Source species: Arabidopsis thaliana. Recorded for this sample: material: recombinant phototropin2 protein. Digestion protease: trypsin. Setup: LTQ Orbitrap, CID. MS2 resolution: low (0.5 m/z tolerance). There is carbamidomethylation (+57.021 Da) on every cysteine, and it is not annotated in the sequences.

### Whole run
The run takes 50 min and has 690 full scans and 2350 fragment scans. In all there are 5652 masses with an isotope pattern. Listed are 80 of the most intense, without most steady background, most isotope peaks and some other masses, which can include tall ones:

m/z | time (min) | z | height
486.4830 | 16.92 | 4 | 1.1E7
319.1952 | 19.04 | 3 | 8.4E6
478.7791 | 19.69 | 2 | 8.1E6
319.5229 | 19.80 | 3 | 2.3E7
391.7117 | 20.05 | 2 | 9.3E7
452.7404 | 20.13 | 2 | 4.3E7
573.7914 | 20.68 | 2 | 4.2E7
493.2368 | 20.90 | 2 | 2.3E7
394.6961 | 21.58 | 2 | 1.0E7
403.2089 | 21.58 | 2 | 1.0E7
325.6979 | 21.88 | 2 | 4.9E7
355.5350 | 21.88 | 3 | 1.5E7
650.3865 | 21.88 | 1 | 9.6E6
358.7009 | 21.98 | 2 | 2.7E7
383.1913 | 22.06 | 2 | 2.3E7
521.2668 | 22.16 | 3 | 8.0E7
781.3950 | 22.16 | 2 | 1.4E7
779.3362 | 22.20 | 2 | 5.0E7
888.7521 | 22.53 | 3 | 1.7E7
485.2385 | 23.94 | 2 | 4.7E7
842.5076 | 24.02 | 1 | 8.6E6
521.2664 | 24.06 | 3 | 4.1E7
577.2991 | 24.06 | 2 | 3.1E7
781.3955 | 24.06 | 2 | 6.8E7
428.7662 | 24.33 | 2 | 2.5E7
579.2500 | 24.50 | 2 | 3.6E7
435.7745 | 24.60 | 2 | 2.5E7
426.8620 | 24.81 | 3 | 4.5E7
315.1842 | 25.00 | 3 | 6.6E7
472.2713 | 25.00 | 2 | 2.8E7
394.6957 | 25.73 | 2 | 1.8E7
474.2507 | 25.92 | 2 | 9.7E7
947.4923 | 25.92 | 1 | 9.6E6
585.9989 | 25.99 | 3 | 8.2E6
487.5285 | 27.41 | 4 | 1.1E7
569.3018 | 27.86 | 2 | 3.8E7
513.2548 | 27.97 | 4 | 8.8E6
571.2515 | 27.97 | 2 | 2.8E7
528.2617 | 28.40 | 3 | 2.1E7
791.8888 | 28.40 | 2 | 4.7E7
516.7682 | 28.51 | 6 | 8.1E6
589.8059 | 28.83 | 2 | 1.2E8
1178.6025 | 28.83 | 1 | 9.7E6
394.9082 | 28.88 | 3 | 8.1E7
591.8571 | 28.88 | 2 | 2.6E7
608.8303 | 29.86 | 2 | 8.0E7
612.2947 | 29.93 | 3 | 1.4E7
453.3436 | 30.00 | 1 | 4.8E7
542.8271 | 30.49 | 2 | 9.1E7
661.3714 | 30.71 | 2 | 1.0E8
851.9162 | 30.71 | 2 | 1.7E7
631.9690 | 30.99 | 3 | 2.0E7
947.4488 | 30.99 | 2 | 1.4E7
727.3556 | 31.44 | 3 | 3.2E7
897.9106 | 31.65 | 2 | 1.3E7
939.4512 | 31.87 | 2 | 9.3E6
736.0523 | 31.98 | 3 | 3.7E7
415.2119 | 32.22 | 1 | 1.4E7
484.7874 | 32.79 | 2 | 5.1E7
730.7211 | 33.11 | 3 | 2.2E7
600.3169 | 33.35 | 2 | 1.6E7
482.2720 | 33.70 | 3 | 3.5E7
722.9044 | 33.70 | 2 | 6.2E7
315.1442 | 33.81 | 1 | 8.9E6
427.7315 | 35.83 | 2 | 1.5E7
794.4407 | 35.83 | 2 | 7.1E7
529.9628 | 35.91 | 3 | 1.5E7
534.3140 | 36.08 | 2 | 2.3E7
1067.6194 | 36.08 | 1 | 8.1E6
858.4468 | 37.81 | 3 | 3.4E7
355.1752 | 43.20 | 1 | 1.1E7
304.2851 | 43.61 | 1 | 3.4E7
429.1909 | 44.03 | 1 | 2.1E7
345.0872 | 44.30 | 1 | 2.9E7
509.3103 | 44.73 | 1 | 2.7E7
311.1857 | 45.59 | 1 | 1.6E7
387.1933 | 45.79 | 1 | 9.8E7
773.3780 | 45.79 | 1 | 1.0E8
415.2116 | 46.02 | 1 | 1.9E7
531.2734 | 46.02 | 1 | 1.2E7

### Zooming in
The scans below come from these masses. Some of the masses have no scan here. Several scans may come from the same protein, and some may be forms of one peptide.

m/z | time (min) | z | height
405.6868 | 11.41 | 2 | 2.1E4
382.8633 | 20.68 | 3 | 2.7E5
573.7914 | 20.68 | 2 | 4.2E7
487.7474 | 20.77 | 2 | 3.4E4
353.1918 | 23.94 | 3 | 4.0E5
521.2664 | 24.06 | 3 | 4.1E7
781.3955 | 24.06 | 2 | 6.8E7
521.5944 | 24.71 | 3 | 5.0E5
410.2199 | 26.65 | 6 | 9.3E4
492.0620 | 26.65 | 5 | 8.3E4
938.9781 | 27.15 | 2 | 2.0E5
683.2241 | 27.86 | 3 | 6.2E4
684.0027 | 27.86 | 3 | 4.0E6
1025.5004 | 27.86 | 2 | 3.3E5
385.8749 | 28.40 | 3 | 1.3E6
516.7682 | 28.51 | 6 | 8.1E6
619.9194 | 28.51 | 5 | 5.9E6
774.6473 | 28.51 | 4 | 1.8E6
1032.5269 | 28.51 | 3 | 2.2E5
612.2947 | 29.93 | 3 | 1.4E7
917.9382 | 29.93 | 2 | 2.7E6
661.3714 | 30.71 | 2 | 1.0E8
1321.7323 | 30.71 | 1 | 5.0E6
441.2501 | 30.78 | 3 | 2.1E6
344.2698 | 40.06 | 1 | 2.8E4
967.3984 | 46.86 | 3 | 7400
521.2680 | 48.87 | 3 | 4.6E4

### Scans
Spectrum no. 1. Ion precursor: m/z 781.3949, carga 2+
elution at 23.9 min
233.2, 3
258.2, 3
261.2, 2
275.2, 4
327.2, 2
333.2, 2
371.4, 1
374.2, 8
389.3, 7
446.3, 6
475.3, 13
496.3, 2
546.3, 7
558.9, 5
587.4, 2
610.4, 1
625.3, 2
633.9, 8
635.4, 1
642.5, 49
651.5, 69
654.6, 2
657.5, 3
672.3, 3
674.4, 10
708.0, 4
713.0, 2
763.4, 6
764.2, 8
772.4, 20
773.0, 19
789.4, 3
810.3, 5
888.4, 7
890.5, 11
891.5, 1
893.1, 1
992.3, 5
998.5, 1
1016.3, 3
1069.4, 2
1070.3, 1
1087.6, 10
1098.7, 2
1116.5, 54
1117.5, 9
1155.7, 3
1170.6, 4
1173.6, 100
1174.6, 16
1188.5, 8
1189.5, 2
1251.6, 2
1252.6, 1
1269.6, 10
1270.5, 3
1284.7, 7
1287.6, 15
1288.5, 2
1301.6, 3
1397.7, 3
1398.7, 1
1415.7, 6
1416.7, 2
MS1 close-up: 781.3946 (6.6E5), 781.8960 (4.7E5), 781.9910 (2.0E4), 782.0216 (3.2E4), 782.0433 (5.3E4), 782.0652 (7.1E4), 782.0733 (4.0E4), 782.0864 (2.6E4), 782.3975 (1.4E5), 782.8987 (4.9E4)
Putative IDs:
1. FLQGPETDQATVQK | 0.99
Source protein: Phototropin-2 (PHOT2, P93025)
Fragment annotation:
y2: 275.2
y3: 374.2
y4: 475.3
y5: 546.3
y6: 674.4
y7: 789.4
y8: 890.5
y10: 1116.5
y10++: 558.9
y11: 1173.6
y12: 1301.6
y12++: 651.5
y13++: 708.0
b2: 261.2
b3: 389.3
b4: 446.3
b6: 672.3
b8: 888.4
b9: 1016.3
b10: 1087.6
b11: 1188.5
b12: 1287.6
b13: 1415.7
y2-NH3: 258.2
y6-NH3: 657.5
y10-H2O: 1098.7
y12-NH3: 1284.7
y12-H2O++: 642.5
b11-H2O: 1170.6
b12-H2O: 1269.6
a2: 233.2
y8 M+1: 891.5
y10 M+1: 1117.5
y11 M+1: 1174.6
b11 M+1: 1189.5
b12 M+1: 1288.5
b13 M+1: 1416.7

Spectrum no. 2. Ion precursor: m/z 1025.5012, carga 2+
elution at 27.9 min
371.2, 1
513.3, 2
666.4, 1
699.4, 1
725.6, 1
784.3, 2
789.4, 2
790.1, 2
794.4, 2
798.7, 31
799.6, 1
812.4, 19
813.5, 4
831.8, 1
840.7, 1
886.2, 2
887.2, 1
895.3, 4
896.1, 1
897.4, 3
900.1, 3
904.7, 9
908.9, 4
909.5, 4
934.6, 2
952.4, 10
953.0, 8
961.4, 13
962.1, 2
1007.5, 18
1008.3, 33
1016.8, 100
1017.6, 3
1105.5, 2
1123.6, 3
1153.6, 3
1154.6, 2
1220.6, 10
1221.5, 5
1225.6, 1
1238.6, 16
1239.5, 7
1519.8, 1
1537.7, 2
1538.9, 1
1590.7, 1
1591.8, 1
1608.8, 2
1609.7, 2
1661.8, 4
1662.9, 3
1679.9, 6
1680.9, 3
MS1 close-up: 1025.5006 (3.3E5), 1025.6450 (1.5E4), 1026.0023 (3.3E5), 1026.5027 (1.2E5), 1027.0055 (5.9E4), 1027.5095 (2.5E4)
Putative IDs:
1. ELPDANTRPEDLWAAHSK | 0.99
Source protein: Phototropin-2 (PHOT2, P93025)
Fragment annotation:
y3: 371.2
y5: 513.3
y6: 699.4
y7: 812.4
y10: 1153.6
y14++: 798.7
y16++: 904.7
y17++: 961.4
b8: 897.4
b10: 1123.6
b11: 1238.6
b13: 1537.7
b14: 1608.8
b15: 1679.9
b16++: 908.9
y8-H2O: 909.5
y14-H2O++: 789.4
b10-H2O: 1105.5
b11-H2O: 1220.6
b13-H2O: 1519.8
b14-H2O: 1590.7
b14-NH3: 1591.8
b15-H2O: 1661.8
b17++ or y17-H2O++: 952.4
parent-H2O++: 1016.8
y7 M+1: 813.5
y10 M+1: 1154.6
b11 M+1: 1239.5
b13 M+1: 1538.9
b14 M+1: 1609.7
b15 M+1: 1680.9

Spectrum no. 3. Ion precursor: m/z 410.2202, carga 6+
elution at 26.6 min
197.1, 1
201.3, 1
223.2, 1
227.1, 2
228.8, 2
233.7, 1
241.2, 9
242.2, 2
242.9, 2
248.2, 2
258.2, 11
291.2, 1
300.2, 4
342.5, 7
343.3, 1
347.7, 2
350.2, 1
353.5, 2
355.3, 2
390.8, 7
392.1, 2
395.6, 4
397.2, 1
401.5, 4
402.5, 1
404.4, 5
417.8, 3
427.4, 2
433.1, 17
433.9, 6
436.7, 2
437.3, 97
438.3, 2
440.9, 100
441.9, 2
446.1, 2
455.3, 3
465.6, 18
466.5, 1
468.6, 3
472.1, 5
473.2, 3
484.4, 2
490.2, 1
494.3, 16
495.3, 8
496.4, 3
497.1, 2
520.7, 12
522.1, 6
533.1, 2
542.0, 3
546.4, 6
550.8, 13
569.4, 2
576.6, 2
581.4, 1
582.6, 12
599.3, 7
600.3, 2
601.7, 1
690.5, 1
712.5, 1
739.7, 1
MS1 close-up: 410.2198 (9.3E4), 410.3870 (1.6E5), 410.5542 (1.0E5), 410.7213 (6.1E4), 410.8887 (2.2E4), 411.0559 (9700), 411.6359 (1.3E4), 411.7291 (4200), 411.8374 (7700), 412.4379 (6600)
Putative IDs:
1. TRPEDLWAAHSKPVYPLPHNK | 0.99
Source protein: Phototropin-2 (PHOT2, P93025)
Fragment annotation:
y15+++: 582.6
b2: 258.2
b3: 355.3
b5: 599.3
b5++: 300.2
b2-NH3: 241.2
b7-H2O++: 440.9
y14+++ or b9++: 520.7
b5 M+1: 600.3

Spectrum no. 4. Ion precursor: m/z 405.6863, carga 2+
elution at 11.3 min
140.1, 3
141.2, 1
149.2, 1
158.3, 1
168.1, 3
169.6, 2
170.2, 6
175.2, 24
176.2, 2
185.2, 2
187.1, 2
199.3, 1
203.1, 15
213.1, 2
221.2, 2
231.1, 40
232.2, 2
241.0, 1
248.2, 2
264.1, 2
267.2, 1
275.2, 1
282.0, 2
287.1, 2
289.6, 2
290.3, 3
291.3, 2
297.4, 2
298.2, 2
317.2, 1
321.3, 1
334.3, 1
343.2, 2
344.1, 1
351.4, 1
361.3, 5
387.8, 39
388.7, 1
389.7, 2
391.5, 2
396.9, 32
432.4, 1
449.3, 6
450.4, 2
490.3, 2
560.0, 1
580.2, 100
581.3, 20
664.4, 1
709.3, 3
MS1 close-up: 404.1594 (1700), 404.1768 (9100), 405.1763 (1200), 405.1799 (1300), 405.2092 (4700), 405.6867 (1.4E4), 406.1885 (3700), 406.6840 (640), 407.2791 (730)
Putative IDs:
1. TEMQSSK | 0.98
Source protein: Phototropin-2 (PHOT2, P93025)
Fragment annotation:
y4: 449.3
y5: 580.2
y6: 709.3
b2: 231.1
a2: 203.1
parent-H2O++: 396.9
y4 M+1: 450.4
y5 M+1: 581.3

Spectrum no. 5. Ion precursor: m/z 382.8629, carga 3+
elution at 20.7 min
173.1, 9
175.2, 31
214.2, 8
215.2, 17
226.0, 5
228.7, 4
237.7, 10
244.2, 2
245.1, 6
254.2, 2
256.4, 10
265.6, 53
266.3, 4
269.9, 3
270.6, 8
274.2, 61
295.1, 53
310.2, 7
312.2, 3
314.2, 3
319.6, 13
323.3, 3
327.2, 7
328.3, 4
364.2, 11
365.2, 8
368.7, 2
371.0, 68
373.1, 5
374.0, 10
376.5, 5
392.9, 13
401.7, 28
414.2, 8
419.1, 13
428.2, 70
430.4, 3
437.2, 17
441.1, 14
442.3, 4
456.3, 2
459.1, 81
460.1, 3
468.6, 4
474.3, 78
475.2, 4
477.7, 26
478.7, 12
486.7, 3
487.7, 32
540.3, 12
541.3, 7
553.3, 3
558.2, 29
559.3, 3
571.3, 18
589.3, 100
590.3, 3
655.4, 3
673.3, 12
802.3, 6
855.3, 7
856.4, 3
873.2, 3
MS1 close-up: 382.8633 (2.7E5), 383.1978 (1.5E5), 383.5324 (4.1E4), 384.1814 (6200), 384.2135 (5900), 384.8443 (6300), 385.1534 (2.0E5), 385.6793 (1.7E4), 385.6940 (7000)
Putative IDs:
1. ATATNVDEAVR | 0.99
Source protein: Phototropin-2 (PHOT2, P93025)
Fragment annotation:
y1: 175.2
y2: 274.2
y4: 474.3
y4++: 237.7
y5: 589.3
y5++: 295.1
y9++: 487.7
b2: 173.1
b3: 244.2
b5: 459.1
b6: 558.2
b7: 673.3
b9++: 437.2
b10++: 486.7
y4-H2O: 456.3
y5-H2O: 571.3
b6-H2O: 540.3
b6-H2O++: 270.6
b9-H2O++: 428.2
b10-H2O++: 477.7
y7-H2O++ or b8-H2O++: 392.9
y7++ or b8++: 401.7
b5 M+1: 460.1
y4 M+1: 475.2
b6 M+1: 559.3
y5 M+1: 590.3

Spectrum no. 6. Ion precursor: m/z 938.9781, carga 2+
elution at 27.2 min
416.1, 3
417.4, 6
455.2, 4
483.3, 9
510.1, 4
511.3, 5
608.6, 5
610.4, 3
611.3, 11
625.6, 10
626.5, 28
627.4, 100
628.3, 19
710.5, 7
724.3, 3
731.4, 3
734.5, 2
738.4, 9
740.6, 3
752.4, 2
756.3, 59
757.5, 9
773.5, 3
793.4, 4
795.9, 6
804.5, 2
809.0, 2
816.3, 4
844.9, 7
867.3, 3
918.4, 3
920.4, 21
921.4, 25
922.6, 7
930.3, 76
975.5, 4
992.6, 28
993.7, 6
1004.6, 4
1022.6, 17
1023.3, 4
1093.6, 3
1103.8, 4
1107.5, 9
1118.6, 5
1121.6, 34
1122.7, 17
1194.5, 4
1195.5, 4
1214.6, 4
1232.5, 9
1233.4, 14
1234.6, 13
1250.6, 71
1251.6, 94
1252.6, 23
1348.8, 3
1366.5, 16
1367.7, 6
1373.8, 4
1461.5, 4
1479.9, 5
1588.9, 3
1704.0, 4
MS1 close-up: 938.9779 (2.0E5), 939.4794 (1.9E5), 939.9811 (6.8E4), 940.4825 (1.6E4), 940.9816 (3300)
Putative IDs:
1. IGVQLDGSDHVEPLQNR | 0.99
Source protein: Phototropin-2 (PHOT2, P93025)
Fragment annotation:
y3: 417.4
y5: 627.4
y6: 756.3
y8: 992.6
y9: 1107.5
y10: 1194.5
y11: 1251.6
y12: 1366.5
y13: 1479.9
y13++: 740.6
y14++: 804.5
b5: 511.3
b10: 1022.6
b11: 1121.6
b12: 1250.6
b15: 1588.9
y5-NH3: 610.4
y6-H2O: 738.4
y8-NH3: 975.5
y12-H2O: 1348.8
b8-H2O: 752.4
b9-H2O: 867.3
b10-H2O: 1004.6
b12-H2O: 1232.5
a5: 483.3
a11: 1093.6
b6 or y11++: 626.5
b12-NH3 or y11-H2O: 1233.4
parent-H2O++: 930.3
y5 M+1: 628.3
y8 M+1: 993.7
b11 M+1: 1122.7
y11 M+1: 1252.6
y12 M+1: 1367.7

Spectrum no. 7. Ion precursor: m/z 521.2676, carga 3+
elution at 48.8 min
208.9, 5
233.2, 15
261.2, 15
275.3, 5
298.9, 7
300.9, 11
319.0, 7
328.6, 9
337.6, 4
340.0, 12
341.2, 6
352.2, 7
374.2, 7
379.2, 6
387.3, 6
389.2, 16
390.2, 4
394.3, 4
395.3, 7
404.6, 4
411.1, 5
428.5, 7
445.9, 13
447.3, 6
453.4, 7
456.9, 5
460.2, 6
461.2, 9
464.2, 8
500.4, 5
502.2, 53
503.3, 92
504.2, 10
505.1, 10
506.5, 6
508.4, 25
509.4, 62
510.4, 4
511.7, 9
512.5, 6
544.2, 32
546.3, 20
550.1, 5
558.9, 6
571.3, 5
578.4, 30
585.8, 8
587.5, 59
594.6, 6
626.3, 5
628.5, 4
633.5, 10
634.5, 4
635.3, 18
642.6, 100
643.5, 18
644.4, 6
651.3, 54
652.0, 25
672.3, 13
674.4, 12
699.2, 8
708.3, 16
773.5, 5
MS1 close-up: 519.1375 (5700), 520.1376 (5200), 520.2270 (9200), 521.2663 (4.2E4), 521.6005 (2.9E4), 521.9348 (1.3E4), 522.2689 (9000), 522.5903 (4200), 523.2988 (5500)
Same neutral mass as scan 1, at another charge, but 25 min later. Recurring here: scan 1's b3, b6, y2, y3, y5, y6, y10++ and y12++.
Putative IDs:
1. FLQGPETDQATVQK | 0.99
Source protein: Phototropin-2 (PHOT2, P93025)
Fragment annotation:
y2: 275.3
y3: 374.2
y5: 546.3
y6: 674.4
y7++: 395.3
y8++: 445.9
y10++: 558.9
y11++: 587.5
y12++: 651.3
b2: 261.2
b3: 389.2
b6: 672.3
b7: 773.5
b10++: 544.2
y11-H2O++: 578.4
b12-H2O++: 635.3
a2: 233.2
b13++ or y13++: 708.3
b3 M+1: 390.2

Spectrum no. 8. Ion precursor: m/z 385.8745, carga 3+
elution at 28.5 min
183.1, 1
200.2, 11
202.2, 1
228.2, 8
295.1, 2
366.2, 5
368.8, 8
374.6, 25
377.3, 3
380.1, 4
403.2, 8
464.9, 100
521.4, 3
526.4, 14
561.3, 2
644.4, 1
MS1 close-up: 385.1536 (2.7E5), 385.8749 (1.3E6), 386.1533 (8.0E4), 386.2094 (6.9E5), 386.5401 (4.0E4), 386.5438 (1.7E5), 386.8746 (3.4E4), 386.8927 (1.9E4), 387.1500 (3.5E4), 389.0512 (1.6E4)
Putative IDs:
1. NIFHLQPMR | 0.50
2. NLFHLQPMR | 0.50
The I/L forms fit the peaks equally well.
Source protein: Phototropin-2 (PHOT2, P93025) (or a close relative)
Fragment annotation for the leading candidate:
y3: 403.2
y5: 644.4
y7++: 464.9
y8++: 521.4
b2: 228.2
b6++: 377.3
a2: 200.2
parent-H2O+++: 380.1

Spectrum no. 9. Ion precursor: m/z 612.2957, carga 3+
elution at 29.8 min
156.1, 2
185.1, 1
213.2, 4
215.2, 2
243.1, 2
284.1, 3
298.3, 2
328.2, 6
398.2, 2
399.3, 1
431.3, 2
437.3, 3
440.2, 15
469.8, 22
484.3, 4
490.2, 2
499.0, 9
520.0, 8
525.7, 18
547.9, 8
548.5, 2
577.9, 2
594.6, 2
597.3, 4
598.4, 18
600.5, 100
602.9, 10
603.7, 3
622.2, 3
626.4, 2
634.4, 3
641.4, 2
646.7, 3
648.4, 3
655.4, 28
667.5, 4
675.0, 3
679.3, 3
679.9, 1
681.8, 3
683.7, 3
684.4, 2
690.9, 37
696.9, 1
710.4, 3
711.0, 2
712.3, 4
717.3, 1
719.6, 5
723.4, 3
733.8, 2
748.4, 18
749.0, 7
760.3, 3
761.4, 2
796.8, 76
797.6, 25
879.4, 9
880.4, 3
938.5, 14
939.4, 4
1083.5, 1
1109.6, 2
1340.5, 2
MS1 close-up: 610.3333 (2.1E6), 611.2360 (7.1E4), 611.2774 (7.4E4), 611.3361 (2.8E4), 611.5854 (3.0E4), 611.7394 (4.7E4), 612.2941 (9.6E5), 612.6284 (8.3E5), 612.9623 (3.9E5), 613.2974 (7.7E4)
Relative to scan 2, this peptide measures about 215.12 Da lighter. Moved by the same mass, divided by the ion's charge: scan 2's y6 to 484.3 (y4 here), y7 to 597.3 (y5 here), y10 to 938.5 (y8 here), y14++ to 690.9 (y12++ here), y16++ to 796.8 (y14++ here).
Putative IDs:
1. ELPDANTRPEDLWAAH | 0.99
Source protein: Phototropin-2 (PHOT2, P93025)
Fragment annotation:
y4: 484.3
y5: 597.3
y6: 712.3
y8: 938.5
y8++: 469.8
y9++: 547.9
y10++: 598.4
y11++: 655.4
y12++: 690.9
y13++: 748.4
y14++: 796.8
y12-H2O++: 681.8
y14-H2O+++: 525.7
b7-H2O: 723.4
b8-H2O: 879.4
b8-H2O++: 440.2
b12-H2O++: 667.5
a2: 215.2
y8 M+1: 939.4

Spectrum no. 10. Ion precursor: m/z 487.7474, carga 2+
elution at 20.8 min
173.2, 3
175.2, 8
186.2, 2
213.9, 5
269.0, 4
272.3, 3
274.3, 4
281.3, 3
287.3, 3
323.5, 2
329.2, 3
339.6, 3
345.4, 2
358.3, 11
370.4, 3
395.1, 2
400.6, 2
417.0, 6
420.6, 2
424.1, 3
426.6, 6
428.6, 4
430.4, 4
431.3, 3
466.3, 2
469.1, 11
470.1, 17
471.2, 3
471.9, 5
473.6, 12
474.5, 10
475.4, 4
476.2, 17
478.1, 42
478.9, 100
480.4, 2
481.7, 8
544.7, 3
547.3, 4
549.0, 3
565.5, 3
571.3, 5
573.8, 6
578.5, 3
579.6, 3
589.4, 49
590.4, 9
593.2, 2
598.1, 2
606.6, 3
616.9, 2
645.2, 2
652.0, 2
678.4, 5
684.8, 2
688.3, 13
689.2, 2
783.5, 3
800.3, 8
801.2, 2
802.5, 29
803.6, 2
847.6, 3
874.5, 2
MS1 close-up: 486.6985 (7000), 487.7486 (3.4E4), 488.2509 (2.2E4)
Relative to scan 5, this peptide measures about 172.09 Da lighter. The peaks in common include scan 5's b2, y1, y2 and y5. Shifted by that mass: scan 5's b5 to 287.3 (b3 here).
Putative IDs:
1. ATNVDEAVR | 0.99
Source protein: Phototropin-2 (PHOT2, P93025)
Fragment annotation:
y1: 175.2
y2: 274.3
y3: 345.4
y5: 589.4
y6: 688.3
y7: 802.5
b2: 173.2
b3: 287.3
b8: 800.3
y5-H2O: 571.3
b8-NH3: 783.5
a4: 358.3
parent-H2O++: 478.9
y5 M+1: 590.4
y6 M+1: 689.2
b8 M+1: 801.2
y7 M+1: 803.6

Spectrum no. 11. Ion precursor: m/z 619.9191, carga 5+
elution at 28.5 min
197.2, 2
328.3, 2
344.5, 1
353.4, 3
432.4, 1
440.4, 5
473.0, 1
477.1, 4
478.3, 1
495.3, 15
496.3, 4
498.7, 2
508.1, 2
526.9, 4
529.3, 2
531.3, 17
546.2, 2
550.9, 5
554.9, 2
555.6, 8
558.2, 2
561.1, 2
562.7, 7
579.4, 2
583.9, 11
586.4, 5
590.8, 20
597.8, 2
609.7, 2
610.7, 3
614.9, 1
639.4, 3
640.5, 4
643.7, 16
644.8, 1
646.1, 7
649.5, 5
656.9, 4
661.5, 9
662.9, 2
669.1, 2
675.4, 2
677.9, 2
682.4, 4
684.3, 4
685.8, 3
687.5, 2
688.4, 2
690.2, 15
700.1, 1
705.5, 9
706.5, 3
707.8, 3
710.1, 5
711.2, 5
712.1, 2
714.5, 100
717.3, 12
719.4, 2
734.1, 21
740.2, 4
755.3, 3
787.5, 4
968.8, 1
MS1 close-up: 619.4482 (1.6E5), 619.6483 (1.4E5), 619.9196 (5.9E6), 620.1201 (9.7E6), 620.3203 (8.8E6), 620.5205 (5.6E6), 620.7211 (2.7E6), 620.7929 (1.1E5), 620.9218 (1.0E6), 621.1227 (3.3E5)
Putative IDs:
1. ELPDANTRPEDLWAAHSKPVYPLPHNK | 0.55
Source protein: Phototropin-2 (PHOT2, P93025), if the peptide is right
Fragment annotation:
y4: 495.3
y6: 705.5
y6++: 353.4
y19+++: 734.1
y4 M+1: 496.3
y6 M+1: 706.5

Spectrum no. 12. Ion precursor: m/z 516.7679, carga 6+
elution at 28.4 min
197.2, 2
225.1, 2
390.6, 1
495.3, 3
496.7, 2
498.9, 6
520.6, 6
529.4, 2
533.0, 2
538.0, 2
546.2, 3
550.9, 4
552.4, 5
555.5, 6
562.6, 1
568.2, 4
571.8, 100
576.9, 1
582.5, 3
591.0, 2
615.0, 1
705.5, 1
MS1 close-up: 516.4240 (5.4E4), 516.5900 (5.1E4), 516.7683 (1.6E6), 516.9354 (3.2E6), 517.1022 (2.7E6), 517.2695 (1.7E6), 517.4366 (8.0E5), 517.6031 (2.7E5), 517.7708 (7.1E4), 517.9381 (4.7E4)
Putative IDs:
1. ELPDANTRPEDLWAAHSKPVYPLPHNK | 0.90
Source protein: Phototropin-2 (PHOT2, P93025)
Fragment annotation:
y4: 495.3
y13+++: 496.7
y15+++: 582.5
b2-H2O: 225.1

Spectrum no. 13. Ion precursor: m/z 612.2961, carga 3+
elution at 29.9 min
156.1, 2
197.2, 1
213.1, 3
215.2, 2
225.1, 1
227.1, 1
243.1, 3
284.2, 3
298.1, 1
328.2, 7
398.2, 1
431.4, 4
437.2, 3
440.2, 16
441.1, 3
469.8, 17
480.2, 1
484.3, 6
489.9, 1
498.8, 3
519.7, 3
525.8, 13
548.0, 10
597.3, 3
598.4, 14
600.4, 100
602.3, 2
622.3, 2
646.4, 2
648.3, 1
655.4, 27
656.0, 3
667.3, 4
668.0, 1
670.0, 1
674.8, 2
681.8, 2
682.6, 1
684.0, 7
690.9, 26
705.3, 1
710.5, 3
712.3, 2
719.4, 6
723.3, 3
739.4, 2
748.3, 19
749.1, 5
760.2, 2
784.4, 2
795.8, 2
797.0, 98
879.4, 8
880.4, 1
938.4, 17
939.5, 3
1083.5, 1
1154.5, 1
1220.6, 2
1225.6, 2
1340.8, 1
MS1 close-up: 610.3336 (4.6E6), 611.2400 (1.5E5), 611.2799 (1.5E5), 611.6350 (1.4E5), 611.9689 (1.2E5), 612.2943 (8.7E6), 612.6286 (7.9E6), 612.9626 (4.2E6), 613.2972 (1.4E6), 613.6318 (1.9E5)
The same precursor as scan 9 and at about the same time. Recurring here: scan 9's y8, y8++, y9++, y10++, y11++, y12++, y13++ and y14++.
Putative IDs:
1. ELPDANTRPEDLWAAH | 0.99
Source protein: Phototropin-2 (PHOT2, P93025)
Fragment annotation:
y4: 484.3
y5: 597.3
y8: 938.4
y8++: 469.8
y9++: 548.0
y10++: 598.4
y11++: 655.4
y12++: 690.9
y13++: 748.3
y14++: 797.0
b2: 243.1
y11-H2O++: 646.4
y14-H2O+++: 525.8
b7-H2O: 723.3
b8-H2O: 879.4
b8-H2O++: 440.2
b12-H2O++: 667.3
b8-H2O M+1: 880.4
y8 M+1: 939.5

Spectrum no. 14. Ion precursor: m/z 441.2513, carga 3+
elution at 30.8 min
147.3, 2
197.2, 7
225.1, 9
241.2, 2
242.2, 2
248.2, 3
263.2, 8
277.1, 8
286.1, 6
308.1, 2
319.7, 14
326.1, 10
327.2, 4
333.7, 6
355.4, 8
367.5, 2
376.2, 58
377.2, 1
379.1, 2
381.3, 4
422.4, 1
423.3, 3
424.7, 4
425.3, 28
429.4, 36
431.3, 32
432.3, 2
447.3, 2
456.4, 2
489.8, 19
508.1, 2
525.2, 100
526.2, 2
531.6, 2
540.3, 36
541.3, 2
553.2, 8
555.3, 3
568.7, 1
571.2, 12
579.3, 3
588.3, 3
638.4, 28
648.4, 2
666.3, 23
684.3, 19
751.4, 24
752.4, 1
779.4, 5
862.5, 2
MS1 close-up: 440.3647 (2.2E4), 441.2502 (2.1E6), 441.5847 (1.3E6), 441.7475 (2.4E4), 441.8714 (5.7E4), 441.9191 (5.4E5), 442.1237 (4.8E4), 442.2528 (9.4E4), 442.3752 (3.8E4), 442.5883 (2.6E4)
Putative IDs:
1. EITVQLINYTK | 0.99
Source protein: Phototropin-2 (PHOT2, P93025)
Fragment annotation:
y2: 248.2
y4: 525.2
y4++: 263.2
y5: 638.4
y5++: 319.7
y6: 751.4
y6++: 376.2
y8++: 489.8
y9++: 540.3
b5: 571.2
b5++: 286.1
b6: 684.3
y7-H2O++: 431.3
b2-H2O: 225.1
b3-H2O: 326.1
b4-H2O: 425.3
b5-H2O: 553.2
b5-H2O++: 277.1
b6-H2O: 666.3
b6-H2O++: 333.7
b7-H2O: 779.4
b10-H2O++: 579.3
y4 M+1: 526.2
y6 M+1: 752.4

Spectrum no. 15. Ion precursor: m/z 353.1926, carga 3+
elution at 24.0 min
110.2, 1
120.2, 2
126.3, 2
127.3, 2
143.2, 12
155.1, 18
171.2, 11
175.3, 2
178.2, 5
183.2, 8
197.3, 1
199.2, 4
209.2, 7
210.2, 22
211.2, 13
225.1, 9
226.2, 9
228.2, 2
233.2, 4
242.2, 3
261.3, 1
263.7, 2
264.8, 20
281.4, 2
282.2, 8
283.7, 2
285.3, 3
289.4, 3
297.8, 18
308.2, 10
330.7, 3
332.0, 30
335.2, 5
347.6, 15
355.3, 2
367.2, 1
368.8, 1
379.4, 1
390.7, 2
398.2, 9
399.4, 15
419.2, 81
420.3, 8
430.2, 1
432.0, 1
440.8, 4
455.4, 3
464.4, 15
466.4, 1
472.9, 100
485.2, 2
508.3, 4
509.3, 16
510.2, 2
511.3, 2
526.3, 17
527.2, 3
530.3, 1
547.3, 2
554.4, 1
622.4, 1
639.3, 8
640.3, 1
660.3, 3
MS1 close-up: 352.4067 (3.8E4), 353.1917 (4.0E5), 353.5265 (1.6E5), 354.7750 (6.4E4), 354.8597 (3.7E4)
Putative IDs:
1. IFHLQPM[Oxidation]R | 0.50
2. LFHLQPM[Oxidation]R | 0.50
The I/L forms fit the peaks equally well.
Source protein: Phototropin-2 (PHOT2, P93025) (or a close relative)
Fragment annotation for the leading candidate:
y3: 419.2
y3++: 210.2
y4: 547.3
y5: 660.3
y5++: 330.7
y6++: 399.4
y7++: 472.9
b3: 398.2
b5: 639.3
a2: 233.2
y3 M+1: 420.3
b5 M+1: 640.3

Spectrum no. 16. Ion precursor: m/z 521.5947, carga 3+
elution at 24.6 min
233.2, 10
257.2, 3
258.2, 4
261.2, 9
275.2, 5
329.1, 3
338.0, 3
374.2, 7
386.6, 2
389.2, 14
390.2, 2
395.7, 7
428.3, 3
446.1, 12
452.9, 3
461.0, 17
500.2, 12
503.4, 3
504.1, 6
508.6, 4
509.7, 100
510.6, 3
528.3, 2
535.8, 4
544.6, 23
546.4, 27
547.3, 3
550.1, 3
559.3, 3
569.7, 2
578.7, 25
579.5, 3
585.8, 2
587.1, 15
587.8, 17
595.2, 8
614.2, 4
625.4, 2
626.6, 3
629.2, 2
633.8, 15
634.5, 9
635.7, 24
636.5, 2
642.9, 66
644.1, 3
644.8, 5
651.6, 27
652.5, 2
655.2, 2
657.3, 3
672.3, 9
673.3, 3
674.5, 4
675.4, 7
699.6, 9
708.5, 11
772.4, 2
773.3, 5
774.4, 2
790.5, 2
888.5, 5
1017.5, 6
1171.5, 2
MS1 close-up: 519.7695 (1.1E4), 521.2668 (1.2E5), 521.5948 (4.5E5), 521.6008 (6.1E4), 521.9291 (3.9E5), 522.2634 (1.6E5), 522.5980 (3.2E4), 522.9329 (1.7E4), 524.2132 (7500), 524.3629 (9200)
Compared with scan 7, the neutral mass is about 0.98 Da heavier. The peaks in common include scan 7's b10++, y2, y3, y5, y7++, y10++, y11++ and y12++.
Putative IDs:
1. FLQGPETDQ[Deamidated]ATVQK | 0.99
Source protein: Phototropin-2 (PHOT2, P93025)
Fragment annotation:
y2: 275.2
y3: 374.2
y5: 546.4
y6: 675.4
y7: 790.5
y7++: 395.7
y10++: 559.3
y11++: 587.8
y12++: 651.6
y13++: 708.5
b2: 261.2
b3: 389.2
b6: 672.3
b7: 773.3
b8: 888.5
b9: 1017.5
b9++: 509.7
b10++: 544.6
b12++: 644.8
y2-H2O: 257.2
y2-NH3: 258.2
y5-H2O: 528.3
y6-H2O: 657.3
y12-H2O++: 642.9
b4-H2O: 428.3
b9-H2O++: 500.2
b10-H2O++: 535.8
b11-H2O: 1171.5
a2: 233.2
y8++ or b4: 446.1
b3 M+1: 390.2
y5 M+1: 547.3
b6 M+1: 673.3
b7 M+1: 774.4

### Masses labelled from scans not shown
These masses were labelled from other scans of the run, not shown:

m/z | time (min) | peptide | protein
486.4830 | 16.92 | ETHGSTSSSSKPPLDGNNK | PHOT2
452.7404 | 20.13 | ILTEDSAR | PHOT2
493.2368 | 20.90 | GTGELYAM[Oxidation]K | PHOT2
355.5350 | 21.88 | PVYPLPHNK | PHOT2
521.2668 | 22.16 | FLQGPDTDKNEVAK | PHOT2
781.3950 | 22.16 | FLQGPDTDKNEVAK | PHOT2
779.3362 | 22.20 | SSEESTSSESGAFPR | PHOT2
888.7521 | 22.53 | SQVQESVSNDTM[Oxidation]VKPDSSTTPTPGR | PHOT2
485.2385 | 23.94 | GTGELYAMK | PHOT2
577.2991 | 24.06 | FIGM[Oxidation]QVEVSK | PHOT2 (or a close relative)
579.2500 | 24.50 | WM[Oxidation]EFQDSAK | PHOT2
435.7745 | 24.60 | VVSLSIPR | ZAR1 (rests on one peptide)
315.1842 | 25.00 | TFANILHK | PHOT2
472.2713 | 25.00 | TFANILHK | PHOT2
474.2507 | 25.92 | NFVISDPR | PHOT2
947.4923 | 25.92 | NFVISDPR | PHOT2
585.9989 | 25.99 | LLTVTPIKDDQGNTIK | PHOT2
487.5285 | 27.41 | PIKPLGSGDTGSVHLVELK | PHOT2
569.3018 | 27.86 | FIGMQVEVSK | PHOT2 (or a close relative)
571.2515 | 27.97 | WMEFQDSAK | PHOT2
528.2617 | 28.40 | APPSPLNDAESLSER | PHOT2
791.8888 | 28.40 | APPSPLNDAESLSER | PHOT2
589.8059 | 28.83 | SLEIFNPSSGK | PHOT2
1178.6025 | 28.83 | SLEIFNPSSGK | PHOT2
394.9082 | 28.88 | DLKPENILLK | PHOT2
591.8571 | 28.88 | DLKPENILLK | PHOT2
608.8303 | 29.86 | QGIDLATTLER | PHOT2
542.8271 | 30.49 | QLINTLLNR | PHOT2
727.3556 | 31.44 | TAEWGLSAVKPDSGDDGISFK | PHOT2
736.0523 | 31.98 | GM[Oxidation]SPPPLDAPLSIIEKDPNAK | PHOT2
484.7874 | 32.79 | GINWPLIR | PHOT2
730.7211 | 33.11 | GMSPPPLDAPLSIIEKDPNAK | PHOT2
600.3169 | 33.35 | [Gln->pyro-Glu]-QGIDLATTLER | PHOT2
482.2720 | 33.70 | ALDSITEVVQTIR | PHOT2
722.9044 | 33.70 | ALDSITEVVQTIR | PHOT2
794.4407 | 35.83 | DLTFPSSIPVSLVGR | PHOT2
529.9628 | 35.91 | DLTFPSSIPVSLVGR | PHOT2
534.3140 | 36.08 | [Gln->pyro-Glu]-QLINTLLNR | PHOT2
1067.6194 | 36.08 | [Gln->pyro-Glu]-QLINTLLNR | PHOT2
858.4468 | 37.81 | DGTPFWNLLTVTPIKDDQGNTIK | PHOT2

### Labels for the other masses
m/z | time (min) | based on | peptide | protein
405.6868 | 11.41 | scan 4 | TEMQSSK | PHOT2
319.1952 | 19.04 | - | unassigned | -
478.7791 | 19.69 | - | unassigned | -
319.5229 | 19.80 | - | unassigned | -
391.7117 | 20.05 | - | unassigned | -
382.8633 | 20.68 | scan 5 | ATATNVDEAVR | PHOT2
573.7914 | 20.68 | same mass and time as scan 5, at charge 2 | ATATNVDEAVR | PHOT2
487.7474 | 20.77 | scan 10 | ATNVDEAVR | PHOT2
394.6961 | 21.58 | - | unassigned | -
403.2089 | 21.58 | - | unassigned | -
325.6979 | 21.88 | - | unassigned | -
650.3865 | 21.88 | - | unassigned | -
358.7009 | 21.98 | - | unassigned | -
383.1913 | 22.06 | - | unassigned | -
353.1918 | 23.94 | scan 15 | IFHLQPM[Oxidation]R (I or L uncertain) | PHOT2 (or a close relative)
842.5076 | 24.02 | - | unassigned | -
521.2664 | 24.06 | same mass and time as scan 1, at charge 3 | FLQGPETDQATVQK | PHOT2
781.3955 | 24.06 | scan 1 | FLQGPETDQATVQK | PHOT2
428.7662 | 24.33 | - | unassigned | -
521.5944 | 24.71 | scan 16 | FLQGPETDQ[Deamidated]ATVQK | PHOT2
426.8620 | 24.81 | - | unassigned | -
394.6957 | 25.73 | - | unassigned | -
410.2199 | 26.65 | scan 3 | TRPEDLWAAHSKPVYPLPHNK | PHOT2
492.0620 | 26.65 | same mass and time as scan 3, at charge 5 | TRPEDLWAAHSKPVYPLPHNK | PHOT2
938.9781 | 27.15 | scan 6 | IGVQLDGSDHVEPLQNR | PHOT2
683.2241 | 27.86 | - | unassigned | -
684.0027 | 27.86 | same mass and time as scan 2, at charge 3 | ELPDANTRPEDLWAAHSK | PHOT2
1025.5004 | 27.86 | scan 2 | ELPDANTRPEDLWAAHSK | PHOT2
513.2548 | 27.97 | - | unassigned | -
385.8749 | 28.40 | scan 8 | NIFHLQPMR (I or L uncertain) | PHOT2 (or a close relative)
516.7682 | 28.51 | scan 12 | ELPDANTRPEDLWAAHSKPVYPLPHNK | PHOT2
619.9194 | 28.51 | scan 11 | ELPDANTRPEDLWAAHSKPVYPLPHNK (uncertain) | PHOT2, if the peptide is right
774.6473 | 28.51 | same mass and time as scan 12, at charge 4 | ELPDANTRPEDLWAAHSKPVYPLPHNK | PHOT2
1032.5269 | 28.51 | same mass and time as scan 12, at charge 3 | ELPDANTRPEDLWAAHSKPVYPLPHNK | PHOT2
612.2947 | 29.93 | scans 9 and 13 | ELPDANTRPEDLWAAH | PHOT2
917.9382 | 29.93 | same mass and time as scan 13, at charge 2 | ELPDANTRPEDLWAAH | PHOT2
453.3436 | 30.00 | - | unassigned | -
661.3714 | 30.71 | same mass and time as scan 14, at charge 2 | EITVQLINYTK | PHOT2
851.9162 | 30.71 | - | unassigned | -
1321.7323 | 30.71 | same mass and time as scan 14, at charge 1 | EITVQLINYTK | PHOT2
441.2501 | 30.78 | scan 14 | EITVQLINYTK | PHOT2
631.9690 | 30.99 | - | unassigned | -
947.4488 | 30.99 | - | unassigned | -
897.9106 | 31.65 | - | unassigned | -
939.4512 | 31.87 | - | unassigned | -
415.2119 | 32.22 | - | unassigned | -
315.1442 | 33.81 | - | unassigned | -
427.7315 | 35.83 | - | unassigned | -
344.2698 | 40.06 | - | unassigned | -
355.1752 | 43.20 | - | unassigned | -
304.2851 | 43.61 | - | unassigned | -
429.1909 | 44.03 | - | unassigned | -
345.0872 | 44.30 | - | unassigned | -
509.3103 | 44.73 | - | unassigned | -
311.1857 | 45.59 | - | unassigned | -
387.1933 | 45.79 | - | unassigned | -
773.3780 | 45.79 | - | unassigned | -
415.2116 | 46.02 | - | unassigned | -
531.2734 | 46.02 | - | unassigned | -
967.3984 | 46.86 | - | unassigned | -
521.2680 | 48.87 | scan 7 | FLQGPETDQATVQK | PHOT2

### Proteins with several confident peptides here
- Scans 1, 2, 3, 4, 5, 6, 7, 8, 9, 10, 12, 13, 14, 15 and 16: 12 peptides of Phototropin-2 (PHOT2, P93025). These scans cover residues 428-441, 451-461, 468-476, 486-502, 507-513 and 517-554 of its 915 residues. 2 of the peptides could also come from a close relative. Scan 11 may belong here too.